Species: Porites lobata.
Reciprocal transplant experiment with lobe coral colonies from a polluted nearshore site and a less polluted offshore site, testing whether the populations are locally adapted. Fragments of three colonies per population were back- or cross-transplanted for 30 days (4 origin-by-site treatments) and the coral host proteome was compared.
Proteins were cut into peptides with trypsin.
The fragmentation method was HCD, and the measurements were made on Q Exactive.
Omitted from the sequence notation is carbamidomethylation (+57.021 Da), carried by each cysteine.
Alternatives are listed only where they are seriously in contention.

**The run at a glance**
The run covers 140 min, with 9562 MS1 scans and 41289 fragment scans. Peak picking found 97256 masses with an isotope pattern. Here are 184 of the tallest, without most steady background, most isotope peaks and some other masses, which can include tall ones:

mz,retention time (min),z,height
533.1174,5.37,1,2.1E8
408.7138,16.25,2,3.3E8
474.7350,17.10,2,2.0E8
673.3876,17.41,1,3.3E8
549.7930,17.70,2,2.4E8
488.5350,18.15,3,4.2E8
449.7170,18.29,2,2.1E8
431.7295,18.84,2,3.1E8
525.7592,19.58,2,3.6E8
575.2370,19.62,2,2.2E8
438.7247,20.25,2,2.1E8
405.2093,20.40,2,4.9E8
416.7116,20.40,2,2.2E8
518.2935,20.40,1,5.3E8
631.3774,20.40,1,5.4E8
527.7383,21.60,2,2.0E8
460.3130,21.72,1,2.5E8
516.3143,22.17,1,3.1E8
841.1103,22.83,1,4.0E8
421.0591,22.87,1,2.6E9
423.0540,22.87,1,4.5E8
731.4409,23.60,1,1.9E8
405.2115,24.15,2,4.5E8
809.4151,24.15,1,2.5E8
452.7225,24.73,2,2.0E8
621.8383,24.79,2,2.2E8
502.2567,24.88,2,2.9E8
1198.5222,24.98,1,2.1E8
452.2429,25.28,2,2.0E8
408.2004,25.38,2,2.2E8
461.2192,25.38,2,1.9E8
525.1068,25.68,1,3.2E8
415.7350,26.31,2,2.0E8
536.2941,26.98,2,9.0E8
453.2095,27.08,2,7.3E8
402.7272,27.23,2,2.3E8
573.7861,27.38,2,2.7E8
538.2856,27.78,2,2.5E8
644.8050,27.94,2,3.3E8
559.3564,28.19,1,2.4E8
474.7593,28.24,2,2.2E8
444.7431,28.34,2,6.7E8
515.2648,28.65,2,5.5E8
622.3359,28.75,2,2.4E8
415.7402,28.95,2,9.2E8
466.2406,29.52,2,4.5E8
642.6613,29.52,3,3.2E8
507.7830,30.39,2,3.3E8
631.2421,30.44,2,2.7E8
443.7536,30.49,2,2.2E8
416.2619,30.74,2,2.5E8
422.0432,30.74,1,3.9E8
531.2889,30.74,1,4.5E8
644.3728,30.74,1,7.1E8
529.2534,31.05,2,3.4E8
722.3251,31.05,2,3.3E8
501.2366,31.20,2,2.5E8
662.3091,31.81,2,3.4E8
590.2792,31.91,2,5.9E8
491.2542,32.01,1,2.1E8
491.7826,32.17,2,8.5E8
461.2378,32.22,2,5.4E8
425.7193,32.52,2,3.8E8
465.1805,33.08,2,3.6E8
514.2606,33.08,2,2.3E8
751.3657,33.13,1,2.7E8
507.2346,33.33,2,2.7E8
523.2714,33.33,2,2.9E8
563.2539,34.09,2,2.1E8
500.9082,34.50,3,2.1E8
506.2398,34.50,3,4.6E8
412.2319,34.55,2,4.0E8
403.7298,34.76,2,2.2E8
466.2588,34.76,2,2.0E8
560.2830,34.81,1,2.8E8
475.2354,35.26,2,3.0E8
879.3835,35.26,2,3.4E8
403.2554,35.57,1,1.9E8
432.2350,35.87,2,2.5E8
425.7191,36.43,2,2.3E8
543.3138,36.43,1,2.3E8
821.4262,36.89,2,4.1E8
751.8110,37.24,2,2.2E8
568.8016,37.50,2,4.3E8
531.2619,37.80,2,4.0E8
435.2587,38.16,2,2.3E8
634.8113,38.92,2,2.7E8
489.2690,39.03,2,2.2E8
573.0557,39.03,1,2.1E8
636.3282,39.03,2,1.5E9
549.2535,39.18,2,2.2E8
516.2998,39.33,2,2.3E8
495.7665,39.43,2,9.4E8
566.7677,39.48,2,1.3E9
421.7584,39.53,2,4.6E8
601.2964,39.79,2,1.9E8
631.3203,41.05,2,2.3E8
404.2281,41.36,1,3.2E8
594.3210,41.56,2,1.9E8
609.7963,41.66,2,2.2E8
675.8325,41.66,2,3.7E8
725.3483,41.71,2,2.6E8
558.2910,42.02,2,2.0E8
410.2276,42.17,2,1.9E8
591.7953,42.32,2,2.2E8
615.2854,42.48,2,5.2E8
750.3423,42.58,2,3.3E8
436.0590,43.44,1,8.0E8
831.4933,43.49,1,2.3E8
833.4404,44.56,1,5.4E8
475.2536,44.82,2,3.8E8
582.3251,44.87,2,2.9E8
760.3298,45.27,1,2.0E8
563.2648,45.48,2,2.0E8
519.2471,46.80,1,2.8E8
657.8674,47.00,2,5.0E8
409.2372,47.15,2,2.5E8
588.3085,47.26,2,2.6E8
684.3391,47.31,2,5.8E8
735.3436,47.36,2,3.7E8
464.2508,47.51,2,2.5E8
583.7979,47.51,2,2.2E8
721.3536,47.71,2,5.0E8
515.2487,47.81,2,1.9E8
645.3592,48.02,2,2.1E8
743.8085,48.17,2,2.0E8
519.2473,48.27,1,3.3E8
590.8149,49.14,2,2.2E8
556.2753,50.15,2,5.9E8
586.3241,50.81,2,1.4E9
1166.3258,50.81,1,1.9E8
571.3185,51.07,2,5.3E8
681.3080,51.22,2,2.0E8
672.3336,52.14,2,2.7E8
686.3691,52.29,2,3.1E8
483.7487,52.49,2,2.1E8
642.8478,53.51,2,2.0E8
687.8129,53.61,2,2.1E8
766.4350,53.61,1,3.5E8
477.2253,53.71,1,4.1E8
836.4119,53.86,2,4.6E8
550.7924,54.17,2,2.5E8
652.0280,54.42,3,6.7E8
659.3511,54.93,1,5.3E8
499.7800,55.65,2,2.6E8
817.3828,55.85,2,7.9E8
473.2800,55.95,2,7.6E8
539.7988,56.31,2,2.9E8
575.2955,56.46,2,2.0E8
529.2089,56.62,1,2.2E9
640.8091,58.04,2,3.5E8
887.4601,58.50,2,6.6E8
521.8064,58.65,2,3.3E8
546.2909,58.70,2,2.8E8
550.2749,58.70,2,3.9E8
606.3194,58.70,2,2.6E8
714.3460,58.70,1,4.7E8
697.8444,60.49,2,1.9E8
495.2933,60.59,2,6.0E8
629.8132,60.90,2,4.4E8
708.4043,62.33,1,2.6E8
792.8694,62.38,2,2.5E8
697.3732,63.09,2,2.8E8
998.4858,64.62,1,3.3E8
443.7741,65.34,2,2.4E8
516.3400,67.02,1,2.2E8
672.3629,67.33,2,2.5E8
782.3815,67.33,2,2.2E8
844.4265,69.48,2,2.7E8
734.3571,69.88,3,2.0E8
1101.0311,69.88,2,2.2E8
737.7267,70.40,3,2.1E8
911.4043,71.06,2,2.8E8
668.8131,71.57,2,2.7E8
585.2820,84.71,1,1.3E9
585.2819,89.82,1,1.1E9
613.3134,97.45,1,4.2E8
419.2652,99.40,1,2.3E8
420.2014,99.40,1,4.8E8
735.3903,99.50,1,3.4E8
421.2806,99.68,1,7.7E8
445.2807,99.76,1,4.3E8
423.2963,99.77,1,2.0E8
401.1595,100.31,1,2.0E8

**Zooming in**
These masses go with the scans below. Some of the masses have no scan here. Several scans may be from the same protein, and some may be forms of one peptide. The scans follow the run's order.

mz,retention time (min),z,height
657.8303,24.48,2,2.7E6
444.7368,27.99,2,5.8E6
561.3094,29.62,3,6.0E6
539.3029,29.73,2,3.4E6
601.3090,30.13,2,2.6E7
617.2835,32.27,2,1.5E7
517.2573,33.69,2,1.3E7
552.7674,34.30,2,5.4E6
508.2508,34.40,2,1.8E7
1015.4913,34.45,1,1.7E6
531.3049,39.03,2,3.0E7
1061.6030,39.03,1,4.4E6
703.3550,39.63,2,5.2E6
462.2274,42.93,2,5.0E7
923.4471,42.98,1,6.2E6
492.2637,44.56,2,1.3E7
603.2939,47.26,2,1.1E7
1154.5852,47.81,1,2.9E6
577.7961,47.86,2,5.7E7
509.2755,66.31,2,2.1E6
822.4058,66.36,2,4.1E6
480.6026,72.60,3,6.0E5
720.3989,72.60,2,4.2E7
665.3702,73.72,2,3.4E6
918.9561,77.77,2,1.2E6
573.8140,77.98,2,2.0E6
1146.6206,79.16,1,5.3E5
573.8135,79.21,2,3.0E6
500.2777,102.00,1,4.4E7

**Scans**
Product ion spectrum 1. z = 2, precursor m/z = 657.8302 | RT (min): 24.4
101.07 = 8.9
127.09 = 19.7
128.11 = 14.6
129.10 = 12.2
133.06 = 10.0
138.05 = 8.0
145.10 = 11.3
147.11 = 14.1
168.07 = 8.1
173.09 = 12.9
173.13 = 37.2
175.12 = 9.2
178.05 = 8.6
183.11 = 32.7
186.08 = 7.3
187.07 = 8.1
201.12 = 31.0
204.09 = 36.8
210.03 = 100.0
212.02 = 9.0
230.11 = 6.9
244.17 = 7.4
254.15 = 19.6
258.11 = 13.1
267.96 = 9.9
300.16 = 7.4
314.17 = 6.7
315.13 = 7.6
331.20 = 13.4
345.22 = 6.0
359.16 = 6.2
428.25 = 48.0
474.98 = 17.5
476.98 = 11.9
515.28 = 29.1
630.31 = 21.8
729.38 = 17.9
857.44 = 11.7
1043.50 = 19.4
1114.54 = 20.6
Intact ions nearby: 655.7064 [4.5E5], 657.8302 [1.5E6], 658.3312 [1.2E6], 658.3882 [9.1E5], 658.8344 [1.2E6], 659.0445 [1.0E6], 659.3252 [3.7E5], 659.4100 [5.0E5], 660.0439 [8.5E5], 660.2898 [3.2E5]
Leading candidate: VTAGEQVDSPPSK
Match probability: 0.99
Protein: Cilia- and flagella-associated protein 36 (PLOB_00015466, A0ABN8R6M4)
Marked peaks:
147.11 → y1
331.20 → y3
428.25 → y4
515.28 → y5
630.31 → y6
729.38 → y7
857.44 → y8
1043.50 → y10
1114.54 → y11
201.12 → b2
129.10 → y1-H2O
314.17 → y3-NH3
183.11 → b2-H2O
254.15 → b3-H2O
173.13 → a2
244.17 → a3
145.10 → int TA-CO
173.09 → int TA
187.07 → int GE
230.11 → int TAG
258.11 → int EQ
315.13 → int GEQ
359.16 → int TAGE
101.07 → immonium Q

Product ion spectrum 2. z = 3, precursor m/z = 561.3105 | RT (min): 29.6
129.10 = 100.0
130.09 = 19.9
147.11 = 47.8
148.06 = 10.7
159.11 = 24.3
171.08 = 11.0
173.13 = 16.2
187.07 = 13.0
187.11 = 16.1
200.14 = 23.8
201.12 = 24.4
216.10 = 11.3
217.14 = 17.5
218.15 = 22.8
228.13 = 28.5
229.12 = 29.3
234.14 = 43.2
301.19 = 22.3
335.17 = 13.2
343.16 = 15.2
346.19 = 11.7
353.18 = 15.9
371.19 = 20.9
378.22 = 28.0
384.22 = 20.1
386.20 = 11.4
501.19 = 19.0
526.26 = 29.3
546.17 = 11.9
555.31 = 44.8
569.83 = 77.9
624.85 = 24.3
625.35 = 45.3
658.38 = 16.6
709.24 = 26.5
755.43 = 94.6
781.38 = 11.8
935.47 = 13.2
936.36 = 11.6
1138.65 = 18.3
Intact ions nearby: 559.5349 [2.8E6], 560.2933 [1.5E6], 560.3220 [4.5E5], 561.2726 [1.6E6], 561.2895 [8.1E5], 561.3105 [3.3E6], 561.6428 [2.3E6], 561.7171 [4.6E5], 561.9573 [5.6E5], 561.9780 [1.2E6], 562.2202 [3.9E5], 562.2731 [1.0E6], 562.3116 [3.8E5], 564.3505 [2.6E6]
Leading candidate: QSTVQPSAKPPVVESK
Match probability: 0.90
Protein: Cilia- and flagella-associated protein 36 (PLOB_00015466, A0ABN8R6M4)
Marked peaks:
147.11 → y1
234.14 → y2
658.38 → y6
755.43 → y7
378.22 → y7++
1138.65 → y11
569.83 → y11++
216.10 → b2
129.10 → y1-H2O
130.09 → y1-NH3
624.85 → y12-H2O++
625.35 → y12-NH3++
526.26 → b5-H2O
781.38 → b8-H2O
555.31 → p-H2O+++
173.13 → int TV-CO
200.14 → int AK
201.12 → int TV
228.13 → int VQ
229.12 → int VE
384.22 → int PSAK

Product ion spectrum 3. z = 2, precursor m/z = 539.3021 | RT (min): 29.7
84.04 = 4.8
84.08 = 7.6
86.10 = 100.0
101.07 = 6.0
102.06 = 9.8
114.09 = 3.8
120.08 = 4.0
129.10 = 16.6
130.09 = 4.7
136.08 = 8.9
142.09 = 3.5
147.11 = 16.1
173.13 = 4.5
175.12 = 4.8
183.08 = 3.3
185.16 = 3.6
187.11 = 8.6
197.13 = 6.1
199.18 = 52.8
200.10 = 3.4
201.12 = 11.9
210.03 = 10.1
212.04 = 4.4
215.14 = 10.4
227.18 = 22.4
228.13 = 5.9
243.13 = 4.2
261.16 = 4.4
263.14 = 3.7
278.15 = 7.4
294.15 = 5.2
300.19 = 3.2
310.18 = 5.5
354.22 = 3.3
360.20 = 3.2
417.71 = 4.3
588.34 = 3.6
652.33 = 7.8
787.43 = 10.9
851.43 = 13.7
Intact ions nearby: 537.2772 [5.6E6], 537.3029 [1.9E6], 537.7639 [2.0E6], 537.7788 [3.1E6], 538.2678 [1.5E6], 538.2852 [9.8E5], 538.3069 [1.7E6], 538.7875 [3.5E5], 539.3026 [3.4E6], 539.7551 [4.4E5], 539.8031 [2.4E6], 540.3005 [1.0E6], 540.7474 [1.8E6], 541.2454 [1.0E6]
Leading candidate: ILAQSGTIM[Oxidation]K
Match probability: 0.90
Protein: a variant or close relative of Glutathione S-transferase (PLOB_00001233, A0ABN8Q1Q7)
Marked peaks:
147.11 → y1
294.15 → y2
652.33 → y6
851.43 → y8
227.18 → b2
129.10 → y1-H2O
130.09 → y1-NH3
588.34 → y6-CH4SO
787.43 → y8-CH4SO
417.71 → y8-NH3++
199.18 → a2
197.13 → int TI-H2O
200.10 → int AQ
215.14 → int TI
84.04 → immonium Q-NH3
84.08 → immonium K-NH3
86.10 → immonium L/I
101.07 → immonium Q

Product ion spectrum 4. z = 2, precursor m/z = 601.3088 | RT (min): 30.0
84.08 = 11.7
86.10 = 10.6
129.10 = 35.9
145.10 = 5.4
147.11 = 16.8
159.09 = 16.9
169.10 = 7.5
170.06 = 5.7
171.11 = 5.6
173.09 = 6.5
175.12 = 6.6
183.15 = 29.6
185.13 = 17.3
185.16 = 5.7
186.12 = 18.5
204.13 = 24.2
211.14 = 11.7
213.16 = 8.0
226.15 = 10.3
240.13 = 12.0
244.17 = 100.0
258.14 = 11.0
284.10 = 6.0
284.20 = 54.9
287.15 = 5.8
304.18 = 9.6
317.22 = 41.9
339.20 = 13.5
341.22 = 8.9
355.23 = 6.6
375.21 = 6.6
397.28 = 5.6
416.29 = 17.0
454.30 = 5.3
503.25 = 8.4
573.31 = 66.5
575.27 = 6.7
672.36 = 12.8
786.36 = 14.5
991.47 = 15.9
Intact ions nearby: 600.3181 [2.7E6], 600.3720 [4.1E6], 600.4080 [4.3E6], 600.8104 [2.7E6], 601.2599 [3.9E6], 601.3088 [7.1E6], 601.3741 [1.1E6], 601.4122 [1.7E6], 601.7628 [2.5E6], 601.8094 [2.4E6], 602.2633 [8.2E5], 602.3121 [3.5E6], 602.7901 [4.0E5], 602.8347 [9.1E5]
Leading candidate: GKEDVPGELEK as its M+1 isotope
Match probability: 0.65
Protein: Glutathione S-transferase (PLOB_00001233, A0ABN8Q1Q7), if the peptide is right
Marked peaks:
147.11 → y1
672.36 → y6
186.12 → b2
129.10 → y1-H2O
258.14 → y2-H2O
169.10 → b2-NH3
84.08 → immonium K-NH3
86.10 → immonium L/I

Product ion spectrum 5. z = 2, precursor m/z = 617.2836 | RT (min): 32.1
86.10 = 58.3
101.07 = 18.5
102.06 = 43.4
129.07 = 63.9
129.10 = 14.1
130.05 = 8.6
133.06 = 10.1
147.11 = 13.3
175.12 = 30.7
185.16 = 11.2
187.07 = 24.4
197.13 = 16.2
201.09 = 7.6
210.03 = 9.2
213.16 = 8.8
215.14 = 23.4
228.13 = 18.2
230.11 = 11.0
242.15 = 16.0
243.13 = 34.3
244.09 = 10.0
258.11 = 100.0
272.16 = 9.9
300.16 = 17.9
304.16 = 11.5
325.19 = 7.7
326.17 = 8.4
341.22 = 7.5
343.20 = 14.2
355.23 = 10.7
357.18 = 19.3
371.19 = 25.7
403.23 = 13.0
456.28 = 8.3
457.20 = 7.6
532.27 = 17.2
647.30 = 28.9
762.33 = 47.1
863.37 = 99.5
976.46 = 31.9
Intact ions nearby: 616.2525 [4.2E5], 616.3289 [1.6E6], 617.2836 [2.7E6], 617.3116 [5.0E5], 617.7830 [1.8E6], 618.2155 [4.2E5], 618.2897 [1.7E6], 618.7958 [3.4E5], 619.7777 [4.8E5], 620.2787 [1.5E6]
Leading candidate: AGELTDDEVER
Match probability: 0.99
Protein: Small ribosomal subunit protein uS13 (PLOB_00010794, A0ABN8QXW4)
Marked peaks:
175.12 → y1
304.16 → y2
403.23 → y3
532.27 → y4
647.30 → y5
762.33 → y6
863.37 → y7
976.46 → y8
129.07 → b2
258.11 → b3
371.19 → b4
101.07 → a2
230.11 → a3
343.20 → a4
187.07 → int GE
197.13 → int LT-H2O
215.14 → int LT
243.13 → int EL
300.16 → int GEL
86.10 → immonium L/I
102.06 → immonium E

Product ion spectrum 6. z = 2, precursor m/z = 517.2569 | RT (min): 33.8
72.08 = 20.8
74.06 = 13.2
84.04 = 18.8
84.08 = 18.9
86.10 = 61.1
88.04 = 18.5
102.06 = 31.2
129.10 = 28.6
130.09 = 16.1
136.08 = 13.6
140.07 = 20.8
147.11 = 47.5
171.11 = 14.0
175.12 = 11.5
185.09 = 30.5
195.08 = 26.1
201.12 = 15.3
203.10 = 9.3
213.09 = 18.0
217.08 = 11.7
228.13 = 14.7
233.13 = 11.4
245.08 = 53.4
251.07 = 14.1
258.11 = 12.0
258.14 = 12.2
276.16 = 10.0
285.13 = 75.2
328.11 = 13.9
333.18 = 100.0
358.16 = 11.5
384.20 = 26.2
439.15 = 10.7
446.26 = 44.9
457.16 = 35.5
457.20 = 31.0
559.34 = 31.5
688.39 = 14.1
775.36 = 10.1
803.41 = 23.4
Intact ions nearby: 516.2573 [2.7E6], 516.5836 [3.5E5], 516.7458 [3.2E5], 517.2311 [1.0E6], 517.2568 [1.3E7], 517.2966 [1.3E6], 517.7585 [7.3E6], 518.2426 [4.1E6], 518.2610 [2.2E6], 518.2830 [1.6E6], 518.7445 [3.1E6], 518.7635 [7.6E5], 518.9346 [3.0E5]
Leading candidate: ETDELIGEK
Match probability: 0.99
Protein: Triosephosphate isomerase (PLOB_00039822, A0ABN8P8G2)
Marked peaks:
147.11 → y1
276.16 → y2
333.18 → y3
446.26 → y4
559.34 → y5
688.39 → y6
803.41 → y7
129.10 → y1-H2O
130.09 → y1-NH3
258.14 → y2-H2O
213.09 → b2-H2O
328.11 → b3-H2O
457.16 → b4-H2O
102.06 → a1
203.10 → a2
171.11 → int IG
217.08 → int TD
245.08 → int DE
358.16 → int DEL
74.06 → immonium T
84.04 → immonium E-H2O
84.08 → immonium K-NH3
86.10 → immonium L/I
88.04 → immonium D

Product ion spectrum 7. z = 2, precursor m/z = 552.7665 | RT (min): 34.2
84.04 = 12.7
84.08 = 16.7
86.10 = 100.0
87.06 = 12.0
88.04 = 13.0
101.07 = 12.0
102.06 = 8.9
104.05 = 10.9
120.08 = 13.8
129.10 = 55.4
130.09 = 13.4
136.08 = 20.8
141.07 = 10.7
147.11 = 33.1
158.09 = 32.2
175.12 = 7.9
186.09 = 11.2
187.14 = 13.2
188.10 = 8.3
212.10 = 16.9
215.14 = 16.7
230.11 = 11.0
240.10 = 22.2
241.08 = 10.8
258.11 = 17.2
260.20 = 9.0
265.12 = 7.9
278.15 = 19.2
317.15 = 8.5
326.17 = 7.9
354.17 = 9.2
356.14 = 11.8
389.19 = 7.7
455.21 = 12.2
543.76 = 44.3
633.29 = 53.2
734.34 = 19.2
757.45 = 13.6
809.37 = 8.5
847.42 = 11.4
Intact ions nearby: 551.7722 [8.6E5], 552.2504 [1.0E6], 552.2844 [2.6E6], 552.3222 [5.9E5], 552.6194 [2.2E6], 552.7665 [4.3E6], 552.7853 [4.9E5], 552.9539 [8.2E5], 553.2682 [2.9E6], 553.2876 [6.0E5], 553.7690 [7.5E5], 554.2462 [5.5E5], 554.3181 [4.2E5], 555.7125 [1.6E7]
Leading candidate: QEITPEEMK
Match probability: 0.99
Protein: Cilia- and flagella-associated protein 36 (PLOB_00015466, A0ABN8R6M4)
Marked peaks:
147.11 → y1
278.15 → y2
633.29 → y5
317.15 → y5++
734.34 → y6
847.42 → y7
258.11 → b2
129.10 → y1-H2O
130.09 → y1-NH3
389.19 → y3-H2O
240.10 → b2-H2O
241.08 → b2-NH3
354.17 → b3-NH3
455.21 → b4-NH3
809.37 → b7-H2O
101.07 → a1
230.11 → a2
543.76 → p-H2O++
187.14 → int IT-CO
215.14 → int IT
356.14 → int PEE
84.04 → immonium E-H2O
84.08 → immonium K-NH3
86.10 → immonium L/I
102.06 → immonium E
104.05 → immonium M

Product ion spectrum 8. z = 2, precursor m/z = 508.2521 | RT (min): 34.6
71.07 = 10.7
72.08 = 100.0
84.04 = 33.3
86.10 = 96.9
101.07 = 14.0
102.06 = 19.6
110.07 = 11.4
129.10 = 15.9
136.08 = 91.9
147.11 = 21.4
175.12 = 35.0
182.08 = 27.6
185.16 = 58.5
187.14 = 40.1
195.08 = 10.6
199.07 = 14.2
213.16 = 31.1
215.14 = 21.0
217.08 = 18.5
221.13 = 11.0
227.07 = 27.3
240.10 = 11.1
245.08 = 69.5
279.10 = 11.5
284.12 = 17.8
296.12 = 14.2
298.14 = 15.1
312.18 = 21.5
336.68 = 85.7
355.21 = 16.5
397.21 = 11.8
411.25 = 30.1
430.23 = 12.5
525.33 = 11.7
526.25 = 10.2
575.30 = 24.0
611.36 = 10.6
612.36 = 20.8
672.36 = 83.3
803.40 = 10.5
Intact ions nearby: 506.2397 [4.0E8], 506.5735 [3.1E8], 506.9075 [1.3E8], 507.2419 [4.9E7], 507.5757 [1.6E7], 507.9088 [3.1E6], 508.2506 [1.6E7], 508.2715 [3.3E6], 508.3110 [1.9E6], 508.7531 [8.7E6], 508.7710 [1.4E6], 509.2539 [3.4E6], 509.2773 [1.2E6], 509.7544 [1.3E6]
Leading candidate: EDVPGELEK
Match probability: 0.99
Protein: Glutathione S-transferase (PLOB_00001233, A0ABN8Q1Q7)
Marked peaks:
147.11 → y1
575.30 → y5
672.36 → y6
336.68 → y6++
245.08 → b2
129.10 → y1-H2O
227.07 → b2-H2O
102.06 → a1
217.08 → a2
284.12 → int PGE
397.21 → int PGEL
526.25 → int PGELE
72.08 → immonium V
84.04 → immonium E-H2O
86.10 → immonium L/I

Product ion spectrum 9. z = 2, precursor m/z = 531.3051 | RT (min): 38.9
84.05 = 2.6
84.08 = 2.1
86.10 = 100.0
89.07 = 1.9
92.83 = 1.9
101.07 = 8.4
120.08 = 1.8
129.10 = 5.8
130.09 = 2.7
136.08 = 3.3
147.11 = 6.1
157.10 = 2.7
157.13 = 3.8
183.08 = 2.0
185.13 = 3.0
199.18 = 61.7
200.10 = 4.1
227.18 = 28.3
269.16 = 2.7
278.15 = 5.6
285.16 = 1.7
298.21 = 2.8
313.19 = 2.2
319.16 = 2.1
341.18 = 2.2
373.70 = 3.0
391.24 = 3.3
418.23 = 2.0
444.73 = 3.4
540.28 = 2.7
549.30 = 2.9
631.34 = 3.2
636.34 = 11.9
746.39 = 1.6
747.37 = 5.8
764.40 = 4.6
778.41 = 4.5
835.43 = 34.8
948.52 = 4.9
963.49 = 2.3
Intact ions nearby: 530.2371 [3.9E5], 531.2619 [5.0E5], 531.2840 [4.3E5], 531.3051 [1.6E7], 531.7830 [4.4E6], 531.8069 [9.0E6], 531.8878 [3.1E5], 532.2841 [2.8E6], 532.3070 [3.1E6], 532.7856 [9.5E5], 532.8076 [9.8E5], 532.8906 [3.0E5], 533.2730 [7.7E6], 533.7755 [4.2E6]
Against scan 3, this peptide measures about 15.99 Da lighter. The peaks in common include scan 3's b2 and y1. Moved by the same mass: that scan's y2 to 278.15, y6 to 636.34, y8 to 835.43.
Leading candidate: ILAQSGTIMK
Match probability: 0.99
Protein: a variant or close relative of Glutathione S-transferase (PLOB_00001233, A0ABN8Q1Q7)
Marked peaks:
147.11 → y1
278.15 → y2
391.24 → y3
549.30 → y5
636.34 → y6
764.40 → y7
835.43 → y8
948.52 → y9
227.18 → b2
298.21 → b3
129.10 → y1-H2O
130.09 → y1-NH3
746.39 → y7-H2O
747.37 → y7-NH3
373.70 → y7-H2O++
199.18 → a2
157.13 → int LA-CO
185.13 → int LA
200.10 → int AQ
313.19 → int LAQ
84.05 → immonium Q-NH3
84.08 → immonium K-NH3
86.10 → immonium L/I
101.07 → immonium Q

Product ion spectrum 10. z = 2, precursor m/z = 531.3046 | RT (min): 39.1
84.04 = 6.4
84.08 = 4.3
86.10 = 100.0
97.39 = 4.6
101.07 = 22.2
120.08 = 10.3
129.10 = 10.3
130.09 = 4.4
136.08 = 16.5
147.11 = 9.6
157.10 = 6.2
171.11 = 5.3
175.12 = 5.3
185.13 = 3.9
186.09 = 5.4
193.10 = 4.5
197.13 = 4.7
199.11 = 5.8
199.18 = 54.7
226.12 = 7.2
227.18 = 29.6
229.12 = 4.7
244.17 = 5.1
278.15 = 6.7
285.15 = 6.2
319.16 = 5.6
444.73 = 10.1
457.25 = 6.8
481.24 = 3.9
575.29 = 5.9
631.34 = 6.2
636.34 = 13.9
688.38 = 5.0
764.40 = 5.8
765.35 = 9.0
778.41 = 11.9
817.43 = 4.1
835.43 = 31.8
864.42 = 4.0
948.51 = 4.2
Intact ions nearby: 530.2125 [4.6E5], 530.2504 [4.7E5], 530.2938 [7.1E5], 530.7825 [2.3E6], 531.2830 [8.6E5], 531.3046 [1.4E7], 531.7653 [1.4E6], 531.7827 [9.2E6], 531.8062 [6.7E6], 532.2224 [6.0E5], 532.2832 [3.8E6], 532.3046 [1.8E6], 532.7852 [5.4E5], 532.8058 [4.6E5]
The same precursor as scan 9 and at about the same time. Shared peaks include that scan's b2, y1, y2, y6, y7, y8 and y9.
Leading candidate: ILAQSGTIMK
Match probability: 0.99
Protein: a variant or close relative of Glutathione S-transferase (PLOB_00001233, A0ABN8Q1Q7)
Marked peaks:
147.11 → y1
278.15 → y2
636.34 → y6
764.40 → y7
835.43 → y8
948.51 → y9
227.18 → b2
129.10 → y1-H2O
130.09 → y1-NH3
199.18 → a2
185.13 → int LA
84.04 → immonium Q-NH3
84.08 → immonium K-NH3
86.10 → immonium L/I
101.07 → immonium Q

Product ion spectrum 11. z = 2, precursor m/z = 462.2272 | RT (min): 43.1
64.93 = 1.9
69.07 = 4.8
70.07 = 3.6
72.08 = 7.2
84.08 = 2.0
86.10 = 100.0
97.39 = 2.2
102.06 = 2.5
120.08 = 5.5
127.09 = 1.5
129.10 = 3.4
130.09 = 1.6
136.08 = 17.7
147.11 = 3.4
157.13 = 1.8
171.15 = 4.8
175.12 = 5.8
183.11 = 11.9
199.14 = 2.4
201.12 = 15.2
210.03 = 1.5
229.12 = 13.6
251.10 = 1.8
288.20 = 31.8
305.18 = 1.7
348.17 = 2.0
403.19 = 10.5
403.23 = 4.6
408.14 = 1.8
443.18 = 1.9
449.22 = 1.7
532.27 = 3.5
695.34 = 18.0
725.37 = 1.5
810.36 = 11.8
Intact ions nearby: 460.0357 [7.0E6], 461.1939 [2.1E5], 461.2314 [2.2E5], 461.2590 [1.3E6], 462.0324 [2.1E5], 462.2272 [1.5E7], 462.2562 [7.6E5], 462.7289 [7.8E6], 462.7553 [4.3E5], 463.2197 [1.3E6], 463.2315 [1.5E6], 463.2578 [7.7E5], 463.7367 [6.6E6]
Leading candidate: IDYEDIR
Match probability: 0.95
Protein: Glutathione S-transferase (PLOB_00001233, A0ABN8Q1Q7)
Marked peaks:
175.12 → y1
288.20 → y2
403.23 → y3
532.27 → y4
695.34 → y5
348.17 → y5++
810.36 → y6
229.12 → b2
201.12 → a2
408.14 → int DYE
86.10 → immonium L/I
102.06 → immonium E
136.08 → immonium Y

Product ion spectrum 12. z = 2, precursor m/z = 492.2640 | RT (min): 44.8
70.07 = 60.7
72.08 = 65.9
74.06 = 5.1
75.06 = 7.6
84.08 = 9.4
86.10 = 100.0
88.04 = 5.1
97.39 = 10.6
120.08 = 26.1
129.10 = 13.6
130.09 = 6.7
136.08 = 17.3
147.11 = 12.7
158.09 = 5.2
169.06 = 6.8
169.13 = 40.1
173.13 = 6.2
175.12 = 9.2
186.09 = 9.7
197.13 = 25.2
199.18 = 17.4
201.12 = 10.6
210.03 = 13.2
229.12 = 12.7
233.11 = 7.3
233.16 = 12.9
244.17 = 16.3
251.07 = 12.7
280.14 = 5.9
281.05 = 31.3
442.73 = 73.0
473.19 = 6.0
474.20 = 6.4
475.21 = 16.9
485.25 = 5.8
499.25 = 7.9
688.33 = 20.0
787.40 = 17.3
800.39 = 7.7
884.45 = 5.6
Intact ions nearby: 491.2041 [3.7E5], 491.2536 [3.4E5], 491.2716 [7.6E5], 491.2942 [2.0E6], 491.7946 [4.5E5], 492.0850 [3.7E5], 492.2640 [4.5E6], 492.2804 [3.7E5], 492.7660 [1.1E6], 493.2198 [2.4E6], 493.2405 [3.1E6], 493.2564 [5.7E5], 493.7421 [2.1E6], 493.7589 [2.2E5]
Leading candidate: VPVEEWPK
Match probability: 0.99
Protein: Glutathione S-transferase (PLOB_00001233, A0ABN8Q1Q7)
Marked peaks:
147.11 → y1
244.17 → y2
688.33 → y5
787.40 → y6
884.45 → y7
442.73 → y7++
197.13 → b2
129.10 → y1-H2O
130.09 → y1-NH3
169.13 → a2
201.12 → int VE-CO
229.12 → int VE
70.07 → immonium P
72.08 → immonium V
84.08 → immonium K-NH3

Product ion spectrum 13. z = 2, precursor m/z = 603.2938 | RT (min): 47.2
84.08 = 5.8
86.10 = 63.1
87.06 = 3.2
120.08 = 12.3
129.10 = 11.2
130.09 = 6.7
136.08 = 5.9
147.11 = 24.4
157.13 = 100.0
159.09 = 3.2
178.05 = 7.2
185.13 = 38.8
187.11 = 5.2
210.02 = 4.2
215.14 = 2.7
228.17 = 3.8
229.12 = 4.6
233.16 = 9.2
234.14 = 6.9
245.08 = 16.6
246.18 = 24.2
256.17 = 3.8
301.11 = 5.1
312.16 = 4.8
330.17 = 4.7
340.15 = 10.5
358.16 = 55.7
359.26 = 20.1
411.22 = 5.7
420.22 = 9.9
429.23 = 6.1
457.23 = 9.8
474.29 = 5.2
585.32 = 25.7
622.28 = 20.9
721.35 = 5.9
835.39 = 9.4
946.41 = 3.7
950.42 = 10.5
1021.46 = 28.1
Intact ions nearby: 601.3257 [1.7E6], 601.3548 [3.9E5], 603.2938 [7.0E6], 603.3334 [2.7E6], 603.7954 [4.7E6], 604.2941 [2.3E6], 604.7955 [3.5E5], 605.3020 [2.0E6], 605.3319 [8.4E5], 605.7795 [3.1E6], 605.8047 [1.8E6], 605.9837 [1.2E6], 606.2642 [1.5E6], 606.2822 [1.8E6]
Leading candidate: AIADNVSDWSK
Match probability: 0.99
Protein: Triosephosphate isomerase (PLOB_00039822, A0ABN8P8G2)
Marked peaks:
147.11 → y1
234.14 → y2
420.22 → y3
622.28 → y5
721.35 → y6
835.39 → y7
950.42 → y8
1021.46 → y9
185.13 → b2
256.17 → b3
129.10 → y1-H2O
130.09 → y1-NH3
157.13 → a2
228.17 → a3
187.11 → int VS
301.11 → int ADN
84.08 → immonium K-NH3
86.10 → immonium L/I
87.06 → immonium N
159.09 → immonium W

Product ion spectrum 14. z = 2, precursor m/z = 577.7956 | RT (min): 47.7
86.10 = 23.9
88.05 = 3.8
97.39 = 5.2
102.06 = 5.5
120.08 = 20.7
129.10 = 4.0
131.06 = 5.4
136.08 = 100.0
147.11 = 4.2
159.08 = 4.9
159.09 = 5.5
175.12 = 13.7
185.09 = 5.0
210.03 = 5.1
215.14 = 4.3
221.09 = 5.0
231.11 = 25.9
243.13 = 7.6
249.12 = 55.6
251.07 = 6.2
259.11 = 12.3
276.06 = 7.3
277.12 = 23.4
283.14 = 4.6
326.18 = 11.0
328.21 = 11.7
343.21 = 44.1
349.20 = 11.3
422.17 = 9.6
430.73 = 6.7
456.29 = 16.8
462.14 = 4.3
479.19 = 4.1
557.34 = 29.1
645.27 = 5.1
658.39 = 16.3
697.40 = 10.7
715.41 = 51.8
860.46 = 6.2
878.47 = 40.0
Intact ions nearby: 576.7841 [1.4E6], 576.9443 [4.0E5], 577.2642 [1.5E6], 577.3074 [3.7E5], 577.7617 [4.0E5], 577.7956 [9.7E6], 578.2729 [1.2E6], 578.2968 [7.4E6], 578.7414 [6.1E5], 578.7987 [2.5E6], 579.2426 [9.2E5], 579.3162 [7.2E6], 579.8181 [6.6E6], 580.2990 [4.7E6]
Leading candidate: EFYGTTLPAR
Match probability: 0.99
Protein: Glutathione S-transferase (PLOB_00001233, A0ABN8Q1Q7)
Marked peaks:
175.12 → y1
343.21 → y3
456.29 → y4
557.34 → y5
658.39 → y6
715.41 → y7
878.47 → y8
277.12 → b2
326.18 → y3-NH3
697.40 → y7-H2O
349.20 → y7-H2O++
860.46 → y8-H2O
430.73 → y8-H2O++
259.11 → b2-H2O
422.17 → b3-H2O
479.19 → b4-H2O
102.06 → a1
249.12 → a2
159.08 → int GT
215.14 → int TL
221.09 → int YG
86.10 → immonium L/I
120.08 → immonium F
136.08 → immonium Y

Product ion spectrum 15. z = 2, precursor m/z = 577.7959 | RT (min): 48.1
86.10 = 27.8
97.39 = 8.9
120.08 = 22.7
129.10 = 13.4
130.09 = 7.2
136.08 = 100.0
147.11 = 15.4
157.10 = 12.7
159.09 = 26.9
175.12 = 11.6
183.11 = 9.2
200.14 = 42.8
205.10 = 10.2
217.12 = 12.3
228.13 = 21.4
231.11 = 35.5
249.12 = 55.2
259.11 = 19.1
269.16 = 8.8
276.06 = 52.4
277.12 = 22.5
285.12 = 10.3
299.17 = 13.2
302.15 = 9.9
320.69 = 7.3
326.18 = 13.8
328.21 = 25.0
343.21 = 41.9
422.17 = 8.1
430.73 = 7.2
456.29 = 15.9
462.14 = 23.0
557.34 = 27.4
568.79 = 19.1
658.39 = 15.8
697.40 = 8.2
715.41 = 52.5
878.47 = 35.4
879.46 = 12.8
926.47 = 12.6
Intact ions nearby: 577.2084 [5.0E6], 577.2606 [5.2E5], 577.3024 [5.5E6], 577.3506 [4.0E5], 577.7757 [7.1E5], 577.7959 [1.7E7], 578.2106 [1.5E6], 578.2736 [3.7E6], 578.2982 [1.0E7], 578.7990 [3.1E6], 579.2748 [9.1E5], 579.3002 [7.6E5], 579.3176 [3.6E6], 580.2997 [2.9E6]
The same precursor as scan 14 and at about the same time. Recurring here: that scan's b2, y1, y3, y4, y5, y6, y7 and y8.
Leading candidate: EFYGTTLPAR
Match probability: 0.99
Protein: Glutathione S-transferase (PLOB_00001233, A0ABN8Q1Q7)
Marked peaks:
175.12 → y1
343.21 → y3
456.29 → y4
557.34 → y5
658.39 → y6
715.41 → y7
878.47 → y8
277.12 → b2
326.18 → y3-NH3
320.69 → y6-H2O++
697.40 → y7-H2O
430.73 → y8-H2O++
259.11 → b2-H2O
422.17 → b3-H2O
249.12 → a2
568.79 → p-H2O++
86.10 → immonium L/I
120.08 → immonium F
136.08 → immonium Y

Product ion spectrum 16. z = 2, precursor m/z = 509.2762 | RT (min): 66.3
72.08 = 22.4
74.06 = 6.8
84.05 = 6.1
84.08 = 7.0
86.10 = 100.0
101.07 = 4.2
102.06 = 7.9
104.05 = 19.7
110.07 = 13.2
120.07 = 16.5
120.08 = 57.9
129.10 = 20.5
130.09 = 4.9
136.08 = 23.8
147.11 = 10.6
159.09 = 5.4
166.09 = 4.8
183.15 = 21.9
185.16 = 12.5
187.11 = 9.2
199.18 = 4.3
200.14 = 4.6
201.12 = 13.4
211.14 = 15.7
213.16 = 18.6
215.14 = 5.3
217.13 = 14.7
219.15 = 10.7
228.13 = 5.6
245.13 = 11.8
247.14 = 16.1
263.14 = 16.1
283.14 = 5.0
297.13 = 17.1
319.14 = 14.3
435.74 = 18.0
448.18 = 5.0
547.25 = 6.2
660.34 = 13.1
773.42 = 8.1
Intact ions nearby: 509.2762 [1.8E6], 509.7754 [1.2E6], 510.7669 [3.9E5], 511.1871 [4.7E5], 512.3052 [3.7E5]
Leading candidate: FPLLVEHY
Match probability: 0.99
Protein: Glutathione S-transferase (PLOB_00001233, A0ABN8Q1Q7)
Marked peaks:
319.14 → y2
448.18 → y3
547.25 → y4
660.34 → y5
773.42 → y6
435.74 → y7++
245.13 → b2
217.13 → a2
183.15 → int PL-CO
185.16 → int LV-CO
211.14 → int PL
213.16 → int LV
72.08 → immonium V
84.05 → immonium E-H2O
86.10 → immonium L/I
102.06 → immonium E
110.07 → immonium H
120.08 → immonium F
136.08 → immonium Y

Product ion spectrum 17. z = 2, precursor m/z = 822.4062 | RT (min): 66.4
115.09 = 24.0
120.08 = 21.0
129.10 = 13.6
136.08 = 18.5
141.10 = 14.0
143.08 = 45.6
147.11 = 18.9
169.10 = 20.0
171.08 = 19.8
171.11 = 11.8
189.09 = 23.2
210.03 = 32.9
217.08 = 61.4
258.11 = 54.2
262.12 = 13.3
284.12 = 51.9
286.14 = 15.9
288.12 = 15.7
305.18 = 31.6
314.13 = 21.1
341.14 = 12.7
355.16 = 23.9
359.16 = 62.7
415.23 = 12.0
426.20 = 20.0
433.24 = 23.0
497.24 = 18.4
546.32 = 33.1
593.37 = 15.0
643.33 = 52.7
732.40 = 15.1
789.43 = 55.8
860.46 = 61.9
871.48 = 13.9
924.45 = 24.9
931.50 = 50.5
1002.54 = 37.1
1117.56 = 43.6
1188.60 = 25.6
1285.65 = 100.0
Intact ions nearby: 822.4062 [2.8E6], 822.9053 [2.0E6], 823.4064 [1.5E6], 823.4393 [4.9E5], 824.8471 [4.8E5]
Leading candidate: AADTPADAAAGWLQSAK
Match probability: 0.99
Protein: Cilia- and flagella-associated protein 36 (PLOB_00015466, A0ABN8R6M4)
Marked peaks:
147.11 → y1
305.18 → y3
433.24 → y4
546.32 → y5
732.40 → y6
789.43 → y7
860.46 → y8
931.50 → y9
1002.54 → y10
1117.56 → y11
1188.60 → y12
1285.65 → y13
643.33 → y13++
143.08 → b2
258.11 → b3
359.16 → b4
129.10 → y1-H2O
415.23 → y4-H2O
341.14 → b4-H2O
115.09 → a2
141.10 → int PA-CO
169.10 → int PA
189.09 → int DT-CO
217.08 → int DT
284.12 → int PAD
288.12 → int ADT
314.13 → int DTP
355.16 → int PADA
426.20 → int PADAA
497.24 → int PADAAA

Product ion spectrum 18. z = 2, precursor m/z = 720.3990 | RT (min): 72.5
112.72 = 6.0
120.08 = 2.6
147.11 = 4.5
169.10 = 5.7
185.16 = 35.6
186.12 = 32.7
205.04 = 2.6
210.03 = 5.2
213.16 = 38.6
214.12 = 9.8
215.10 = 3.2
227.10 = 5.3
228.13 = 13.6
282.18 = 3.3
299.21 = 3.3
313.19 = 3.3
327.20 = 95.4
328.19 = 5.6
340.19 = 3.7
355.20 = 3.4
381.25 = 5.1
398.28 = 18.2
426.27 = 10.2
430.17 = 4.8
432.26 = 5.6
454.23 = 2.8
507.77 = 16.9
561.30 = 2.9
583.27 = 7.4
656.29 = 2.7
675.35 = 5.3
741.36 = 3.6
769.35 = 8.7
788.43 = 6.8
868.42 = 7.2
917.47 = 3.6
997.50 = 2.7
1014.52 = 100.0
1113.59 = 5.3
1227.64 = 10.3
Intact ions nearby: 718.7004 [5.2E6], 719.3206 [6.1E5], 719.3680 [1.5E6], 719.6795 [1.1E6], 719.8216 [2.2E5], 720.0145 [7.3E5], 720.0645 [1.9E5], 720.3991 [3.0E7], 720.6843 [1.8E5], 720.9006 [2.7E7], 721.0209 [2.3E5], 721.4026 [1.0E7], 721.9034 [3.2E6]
Leading candidate: VLNVPEINEWVK
Match probability: 0.99
Protein: Glutathione S-transferase (PLOB_00001233, A0ABN8Q1Q7)
Marked peaks:
147.11 → y1
432.26 → y3
561.30 → y4
675.35 → y5
788.43 → y6
917.47 → y7
1014.52 → y8
507.77 → y8++
1113.59 → y9
1227.64 → y10
213.16 → b2
327.20 → b3
426.27 → b4
997.50 → y8-NH3
185.16 → a2
299.21 → a3
398.28 → a4
186.12 → int NV-CO
214.12 → int NV
227.10 → int PE
228.13 → int LN
340.19 → int PEI
430.17 → int NEW
454.23 → int PEIN
583.27 → int PEINE
769.35 → int PEINEW

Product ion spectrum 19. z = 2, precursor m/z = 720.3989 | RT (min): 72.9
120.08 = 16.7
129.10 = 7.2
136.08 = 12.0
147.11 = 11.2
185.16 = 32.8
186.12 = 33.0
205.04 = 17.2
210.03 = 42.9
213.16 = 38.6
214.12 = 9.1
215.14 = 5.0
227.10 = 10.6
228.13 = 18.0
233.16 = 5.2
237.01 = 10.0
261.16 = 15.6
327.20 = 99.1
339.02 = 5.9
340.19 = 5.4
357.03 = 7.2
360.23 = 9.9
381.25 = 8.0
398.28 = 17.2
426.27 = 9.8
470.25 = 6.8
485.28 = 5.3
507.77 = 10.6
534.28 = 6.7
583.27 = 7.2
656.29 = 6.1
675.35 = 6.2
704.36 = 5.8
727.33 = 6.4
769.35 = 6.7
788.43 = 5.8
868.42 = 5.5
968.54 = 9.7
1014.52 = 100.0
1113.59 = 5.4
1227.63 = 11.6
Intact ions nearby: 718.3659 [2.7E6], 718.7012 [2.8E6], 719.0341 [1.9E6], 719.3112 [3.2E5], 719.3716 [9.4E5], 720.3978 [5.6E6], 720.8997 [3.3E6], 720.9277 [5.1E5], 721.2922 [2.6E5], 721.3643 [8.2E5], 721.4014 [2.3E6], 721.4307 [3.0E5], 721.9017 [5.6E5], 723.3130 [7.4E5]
The same precursor as scan 18 and at about the same time. Recurring here: scan 18's b4, y1, y5, y6, y8, y8++, y9 and y10.
Leading candidate: VLNVPEINEWVK
Match probability: 0.99
Protein: Glutathione S-transferase (PLOB_00001233, A0ABN8Q1Q7)
Marked peaks:
147.11 → y1
675.35 → y5
788.43 → y6
1014.52 → y8
507.77 → y8++
1113.59 → y9
1227.63 → y10
213.16 → b2
327.20 → b3
426.27 → b4
129.10 → y1-H2O
185.16 → a2
398.28 → a4
186.12 → int NV-CO
214.12 → int NV
227.10 → int PE
228.13 → int LN
340.19 → int PEI
583.27 → int PEINE
769.35 → int PEINEW

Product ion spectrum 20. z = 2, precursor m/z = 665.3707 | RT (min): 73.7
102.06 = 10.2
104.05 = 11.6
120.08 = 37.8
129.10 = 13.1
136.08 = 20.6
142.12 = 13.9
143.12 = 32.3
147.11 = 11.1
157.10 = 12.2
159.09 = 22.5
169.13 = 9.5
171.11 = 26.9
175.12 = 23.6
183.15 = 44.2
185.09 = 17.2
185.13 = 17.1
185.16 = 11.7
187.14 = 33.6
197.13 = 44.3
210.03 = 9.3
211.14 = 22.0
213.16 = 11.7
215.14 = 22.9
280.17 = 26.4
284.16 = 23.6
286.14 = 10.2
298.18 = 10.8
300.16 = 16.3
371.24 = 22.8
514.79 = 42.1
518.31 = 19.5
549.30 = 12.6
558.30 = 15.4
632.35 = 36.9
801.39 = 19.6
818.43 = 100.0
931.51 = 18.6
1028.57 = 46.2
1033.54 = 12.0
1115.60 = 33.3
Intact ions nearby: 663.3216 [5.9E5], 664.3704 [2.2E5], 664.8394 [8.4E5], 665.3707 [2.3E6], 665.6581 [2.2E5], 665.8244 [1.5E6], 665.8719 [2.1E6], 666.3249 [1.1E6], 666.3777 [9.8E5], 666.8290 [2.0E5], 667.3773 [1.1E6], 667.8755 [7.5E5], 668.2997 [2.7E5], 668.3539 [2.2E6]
Leading candidate: LTSPIWNFPVR
Match probability: 0.99
Protein: Cilia- and flagella-associated protein 36 (PLOB_00015466, A0ABN8R6M4)
Marked peaks:
175.12 → y1
371.24 → y3
518.31 → y4
632.35 → y5
818.43 → y6
931.51 → y7
1028.57 → y8
514.79 → y8++
1115.60 → y9
558.30 → y9++
215.14 → b2
549.30 → y9-H2O++
197.13 → b2-H2O
284.16 → b3-H2O
187.14 → a2
157.10 → int SP-CO
183.15 → int PI-CO
185.09 → int SP
211.14 → int PI
280.17 → int SPI-H2O
286.14 → int TSP
298.18 → int SPI
120.08 → immonium F
159.09 → immonium W

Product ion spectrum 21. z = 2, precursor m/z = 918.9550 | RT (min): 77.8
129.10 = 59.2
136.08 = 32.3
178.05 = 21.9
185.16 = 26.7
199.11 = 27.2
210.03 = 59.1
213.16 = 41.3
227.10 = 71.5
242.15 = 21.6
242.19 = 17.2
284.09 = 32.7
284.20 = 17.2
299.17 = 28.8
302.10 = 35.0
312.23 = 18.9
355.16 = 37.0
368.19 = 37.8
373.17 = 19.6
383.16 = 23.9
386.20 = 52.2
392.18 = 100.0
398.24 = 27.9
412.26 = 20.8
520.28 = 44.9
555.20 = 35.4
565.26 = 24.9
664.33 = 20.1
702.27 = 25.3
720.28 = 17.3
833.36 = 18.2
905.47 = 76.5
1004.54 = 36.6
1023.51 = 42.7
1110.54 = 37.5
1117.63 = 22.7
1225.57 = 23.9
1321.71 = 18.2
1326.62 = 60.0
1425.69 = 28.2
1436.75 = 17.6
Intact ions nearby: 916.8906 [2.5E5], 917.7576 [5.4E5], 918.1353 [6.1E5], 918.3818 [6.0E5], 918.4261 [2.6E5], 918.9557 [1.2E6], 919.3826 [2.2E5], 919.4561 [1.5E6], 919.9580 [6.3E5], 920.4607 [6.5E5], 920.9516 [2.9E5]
Leading candidate: EGDVDGFLVGGASLKPEF
Match probability: 0.90
Protein: Triosephosphate isomerase (PLOB_00039822, A0ABN8P8G2)
Marked peaks:
392.18 → y3
520.28 → y4
905.47 → y9
1004.54 → y10
1117.63 → y11
1321.71 → y13
1436.75 → y14
302.10 → b3
720.28 → b7
833.36 → b8
284.09 → b3-H2O
383.16 → b4-H2O
555.20 → b6-H2O
702.27 → b7-H2O

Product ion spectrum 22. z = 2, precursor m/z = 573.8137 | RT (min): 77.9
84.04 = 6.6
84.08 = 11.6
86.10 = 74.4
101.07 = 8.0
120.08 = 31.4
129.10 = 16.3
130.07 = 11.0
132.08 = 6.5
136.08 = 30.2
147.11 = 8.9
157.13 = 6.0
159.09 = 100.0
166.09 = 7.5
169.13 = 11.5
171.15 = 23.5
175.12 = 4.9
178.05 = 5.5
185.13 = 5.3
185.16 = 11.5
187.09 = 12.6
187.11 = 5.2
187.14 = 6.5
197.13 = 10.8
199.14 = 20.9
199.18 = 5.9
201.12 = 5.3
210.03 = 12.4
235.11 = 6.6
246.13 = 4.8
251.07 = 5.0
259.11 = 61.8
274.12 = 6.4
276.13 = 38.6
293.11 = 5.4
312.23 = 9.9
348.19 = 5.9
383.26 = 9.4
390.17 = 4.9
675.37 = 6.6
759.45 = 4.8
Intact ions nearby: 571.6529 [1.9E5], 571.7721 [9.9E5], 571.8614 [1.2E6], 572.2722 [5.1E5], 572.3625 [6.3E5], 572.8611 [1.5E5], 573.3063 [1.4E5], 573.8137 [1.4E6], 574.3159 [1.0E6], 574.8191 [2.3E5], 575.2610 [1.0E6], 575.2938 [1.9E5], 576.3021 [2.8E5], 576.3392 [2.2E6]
Leading candidate: VVIAYEPVWA
Match probability: 0.99
Protein: Triosephosphate isomerase (PLOB_00039822, A0ABN8P8G2)
Marked peaks:
276.13 → y2
199.14 → b2
312.23 → b3
383.26 → b4
675.37 → b6
171.15 → a2
157.13 → int IA-CO
169.13 → int PV-CO
185.13 → int IA
197.13 → int PV
235.11 → int AY
293.11 → int YE
348.19 → int IAY
390.17 → int YEP
84.04 → immonium E-H2O
86.10 → immonium L/I
136.08 → immonium Y
159.09 → immonium W

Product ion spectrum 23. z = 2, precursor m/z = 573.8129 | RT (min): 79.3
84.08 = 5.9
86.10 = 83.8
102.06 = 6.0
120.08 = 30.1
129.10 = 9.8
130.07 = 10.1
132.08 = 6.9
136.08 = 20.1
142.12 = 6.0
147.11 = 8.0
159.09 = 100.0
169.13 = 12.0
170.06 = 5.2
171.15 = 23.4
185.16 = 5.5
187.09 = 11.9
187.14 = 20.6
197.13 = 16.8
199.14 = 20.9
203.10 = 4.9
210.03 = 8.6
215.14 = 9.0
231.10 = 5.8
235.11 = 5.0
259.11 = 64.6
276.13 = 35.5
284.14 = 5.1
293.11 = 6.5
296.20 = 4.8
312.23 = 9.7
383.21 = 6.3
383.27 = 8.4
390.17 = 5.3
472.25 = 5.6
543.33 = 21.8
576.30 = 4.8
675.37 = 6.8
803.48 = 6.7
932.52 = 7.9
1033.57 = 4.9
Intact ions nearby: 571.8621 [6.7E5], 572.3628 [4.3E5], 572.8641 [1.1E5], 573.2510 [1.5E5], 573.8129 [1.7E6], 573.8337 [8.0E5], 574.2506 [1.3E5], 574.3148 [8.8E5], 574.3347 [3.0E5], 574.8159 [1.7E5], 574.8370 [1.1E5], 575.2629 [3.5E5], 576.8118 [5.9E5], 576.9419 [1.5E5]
The same precursor as scan 22. Shared peaks include scan 22's b2, b3, b4, b6 and y2.
Leading candidate: VVIAYEPVWA
Match probability: 0.99
Protein: Triosephosphate isomerase (PLOB_00039822, A0ABN8P8G2)
Marked peaks:
276.13 → y2
472.25 → y4
199.14 → b2
312.23 → b3
383.27 → b4
675.37 → b6
171.15 → a2
169.13 → int PV-CO
197.13 → int PV
235.11 → int AY
293.11 → int YE
383.21 → int PVW
390.17 → int YEP
86.10 → immonium L/I
102.06 → immonium E
136.08 → immonium Y
159.09 → immonium W

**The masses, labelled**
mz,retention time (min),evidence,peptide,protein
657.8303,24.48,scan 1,VTAGEQVDSPPSK,Cilia- and flagella-associated protein 36 (A0ABN8R6M4)
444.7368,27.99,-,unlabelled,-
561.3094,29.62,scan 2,QSTVQPSAKPPVVESK,Cilia- and flagella-associated protein 36 (A0ABN8R6M4)
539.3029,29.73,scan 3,ILAQSGTIM[Oxidation]K,a variant or close relative of Glutathione S-transferase (A0ABN8Q1Q7)
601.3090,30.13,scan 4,GKEDVPGELEK as its M+1 isotope (uncertain),"Glutathione S-transferase (A0ABN8Q1Q7), if the peptide is right"
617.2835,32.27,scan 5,AGELTDDEVER,Small ribosomal subunit protein uS13 (A0ABN8QXW4)
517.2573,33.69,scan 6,ETDELIGEK,Triosephosphate isomerase (A0ABN8P8G2)
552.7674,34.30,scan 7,QEITPEEMK,Cilia- and flagella-associated protein 36 (A0ABN8R6M4)
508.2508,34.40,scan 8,EDVPGELEK,Glutathione S-transferase (A0ABN8Q1Q7)
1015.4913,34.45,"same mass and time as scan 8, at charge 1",EDVPGELEK,Glutathione S-transferase (A0ABN8Q1Q7)
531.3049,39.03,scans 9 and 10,ILAQSGTIMK,a variant or close relative of Glutathione S-transferase (A0ABN8Q1Q7)
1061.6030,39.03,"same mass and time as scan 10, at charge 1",ILAQSGTIMK,a variant or close relative of Glutathione S-transferase (A0ABN8Q1Q7)
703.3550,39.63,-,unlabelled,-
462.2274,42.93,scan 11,IDYEDIR,Glutathione S-transferase (A0ABN8Q1Q7)
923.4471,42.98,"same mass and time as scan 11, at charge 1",IDYEDIR,Glutathione S-transferase (A0ABN8Q1Q7)
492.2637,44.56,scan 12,VPVEEWPK,Glutathione S-transferase (A0ABN8Q1Q7)
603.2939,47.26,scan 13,AIADNVSDWSK,Triosephosphate isomerase (A0ABN8P8G2)
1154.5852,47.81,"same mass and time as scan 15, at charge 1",EFYGTTLPAR,Glutathione S-transferase (A0ABN8Q1Q7)
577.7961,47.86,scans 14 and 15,EFYGTTLPAR,Glutathione S-transferase (A0ABN8Q1Q7)
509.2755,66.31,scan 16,FPLLVEHY,Glutathione S-transferase (A0ABN8Q1Q7)
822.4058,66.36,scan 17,AADTPADAAAGWLQSAK,Cilia- and flagella-associated protein 36 (A0ABN8R6M4)
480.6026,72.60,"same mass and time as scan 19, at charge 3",VLNVPEINEWVK,Glutathione S-transferase (A0ABN8Q1Q7)
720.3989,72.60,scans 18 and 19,VLNVPEINEWVK,Glutathione S-transferase (A0ABN8Q1Q7)
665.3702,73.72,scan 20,LTSPIWNFPVR,Cilia- and flagella-associated protein 36 (A0ABN8R6M4)
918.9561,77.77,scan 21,EGDVDGFLVGGASLKPEF,Triosephosphate isomerase (A0ABN8P8G2)
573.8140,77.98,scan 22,VVIAYEPVWA,Triosephosphate isomerase (A0ABN8P8G2)
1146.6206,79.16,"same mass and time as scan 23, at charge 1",VVIAYEPVWA,Triosephosphate isomerase (A0ABN8P8G2)
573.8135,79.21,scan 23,VVIAYEPVWA,Triosephosphate isomerase (A0ABN8P8G2)
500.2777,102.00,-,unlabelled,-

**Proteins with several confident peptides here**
- Scans 1, 2, 7, 17 and 20: 5 peptides of Cilia- and flagella-associated protein 36 (PLOB_00015466, A0ABN8R6M4). These scans cover residues 17-27, 234-249, 298-314, 328-336 and 382-394 of its 421 residues.
- Scans 3, 8, 9, 10, 11, 12, 14, 15, 16, 18 and 19: 7 peptides of Glutathione S-transferase (PLOB_00001233, A0ABN8Q1Q7) or of its close relatives. Scan 4 may belong here too.
- Scans 6, 13, 21, 22 and 23: 4 peptides of Triosephosphate isomerase (PLOB_00039822, A0ABN8P8G2). These scans cover residues 103-111, 148-168 and 222-239 of its 798 residues.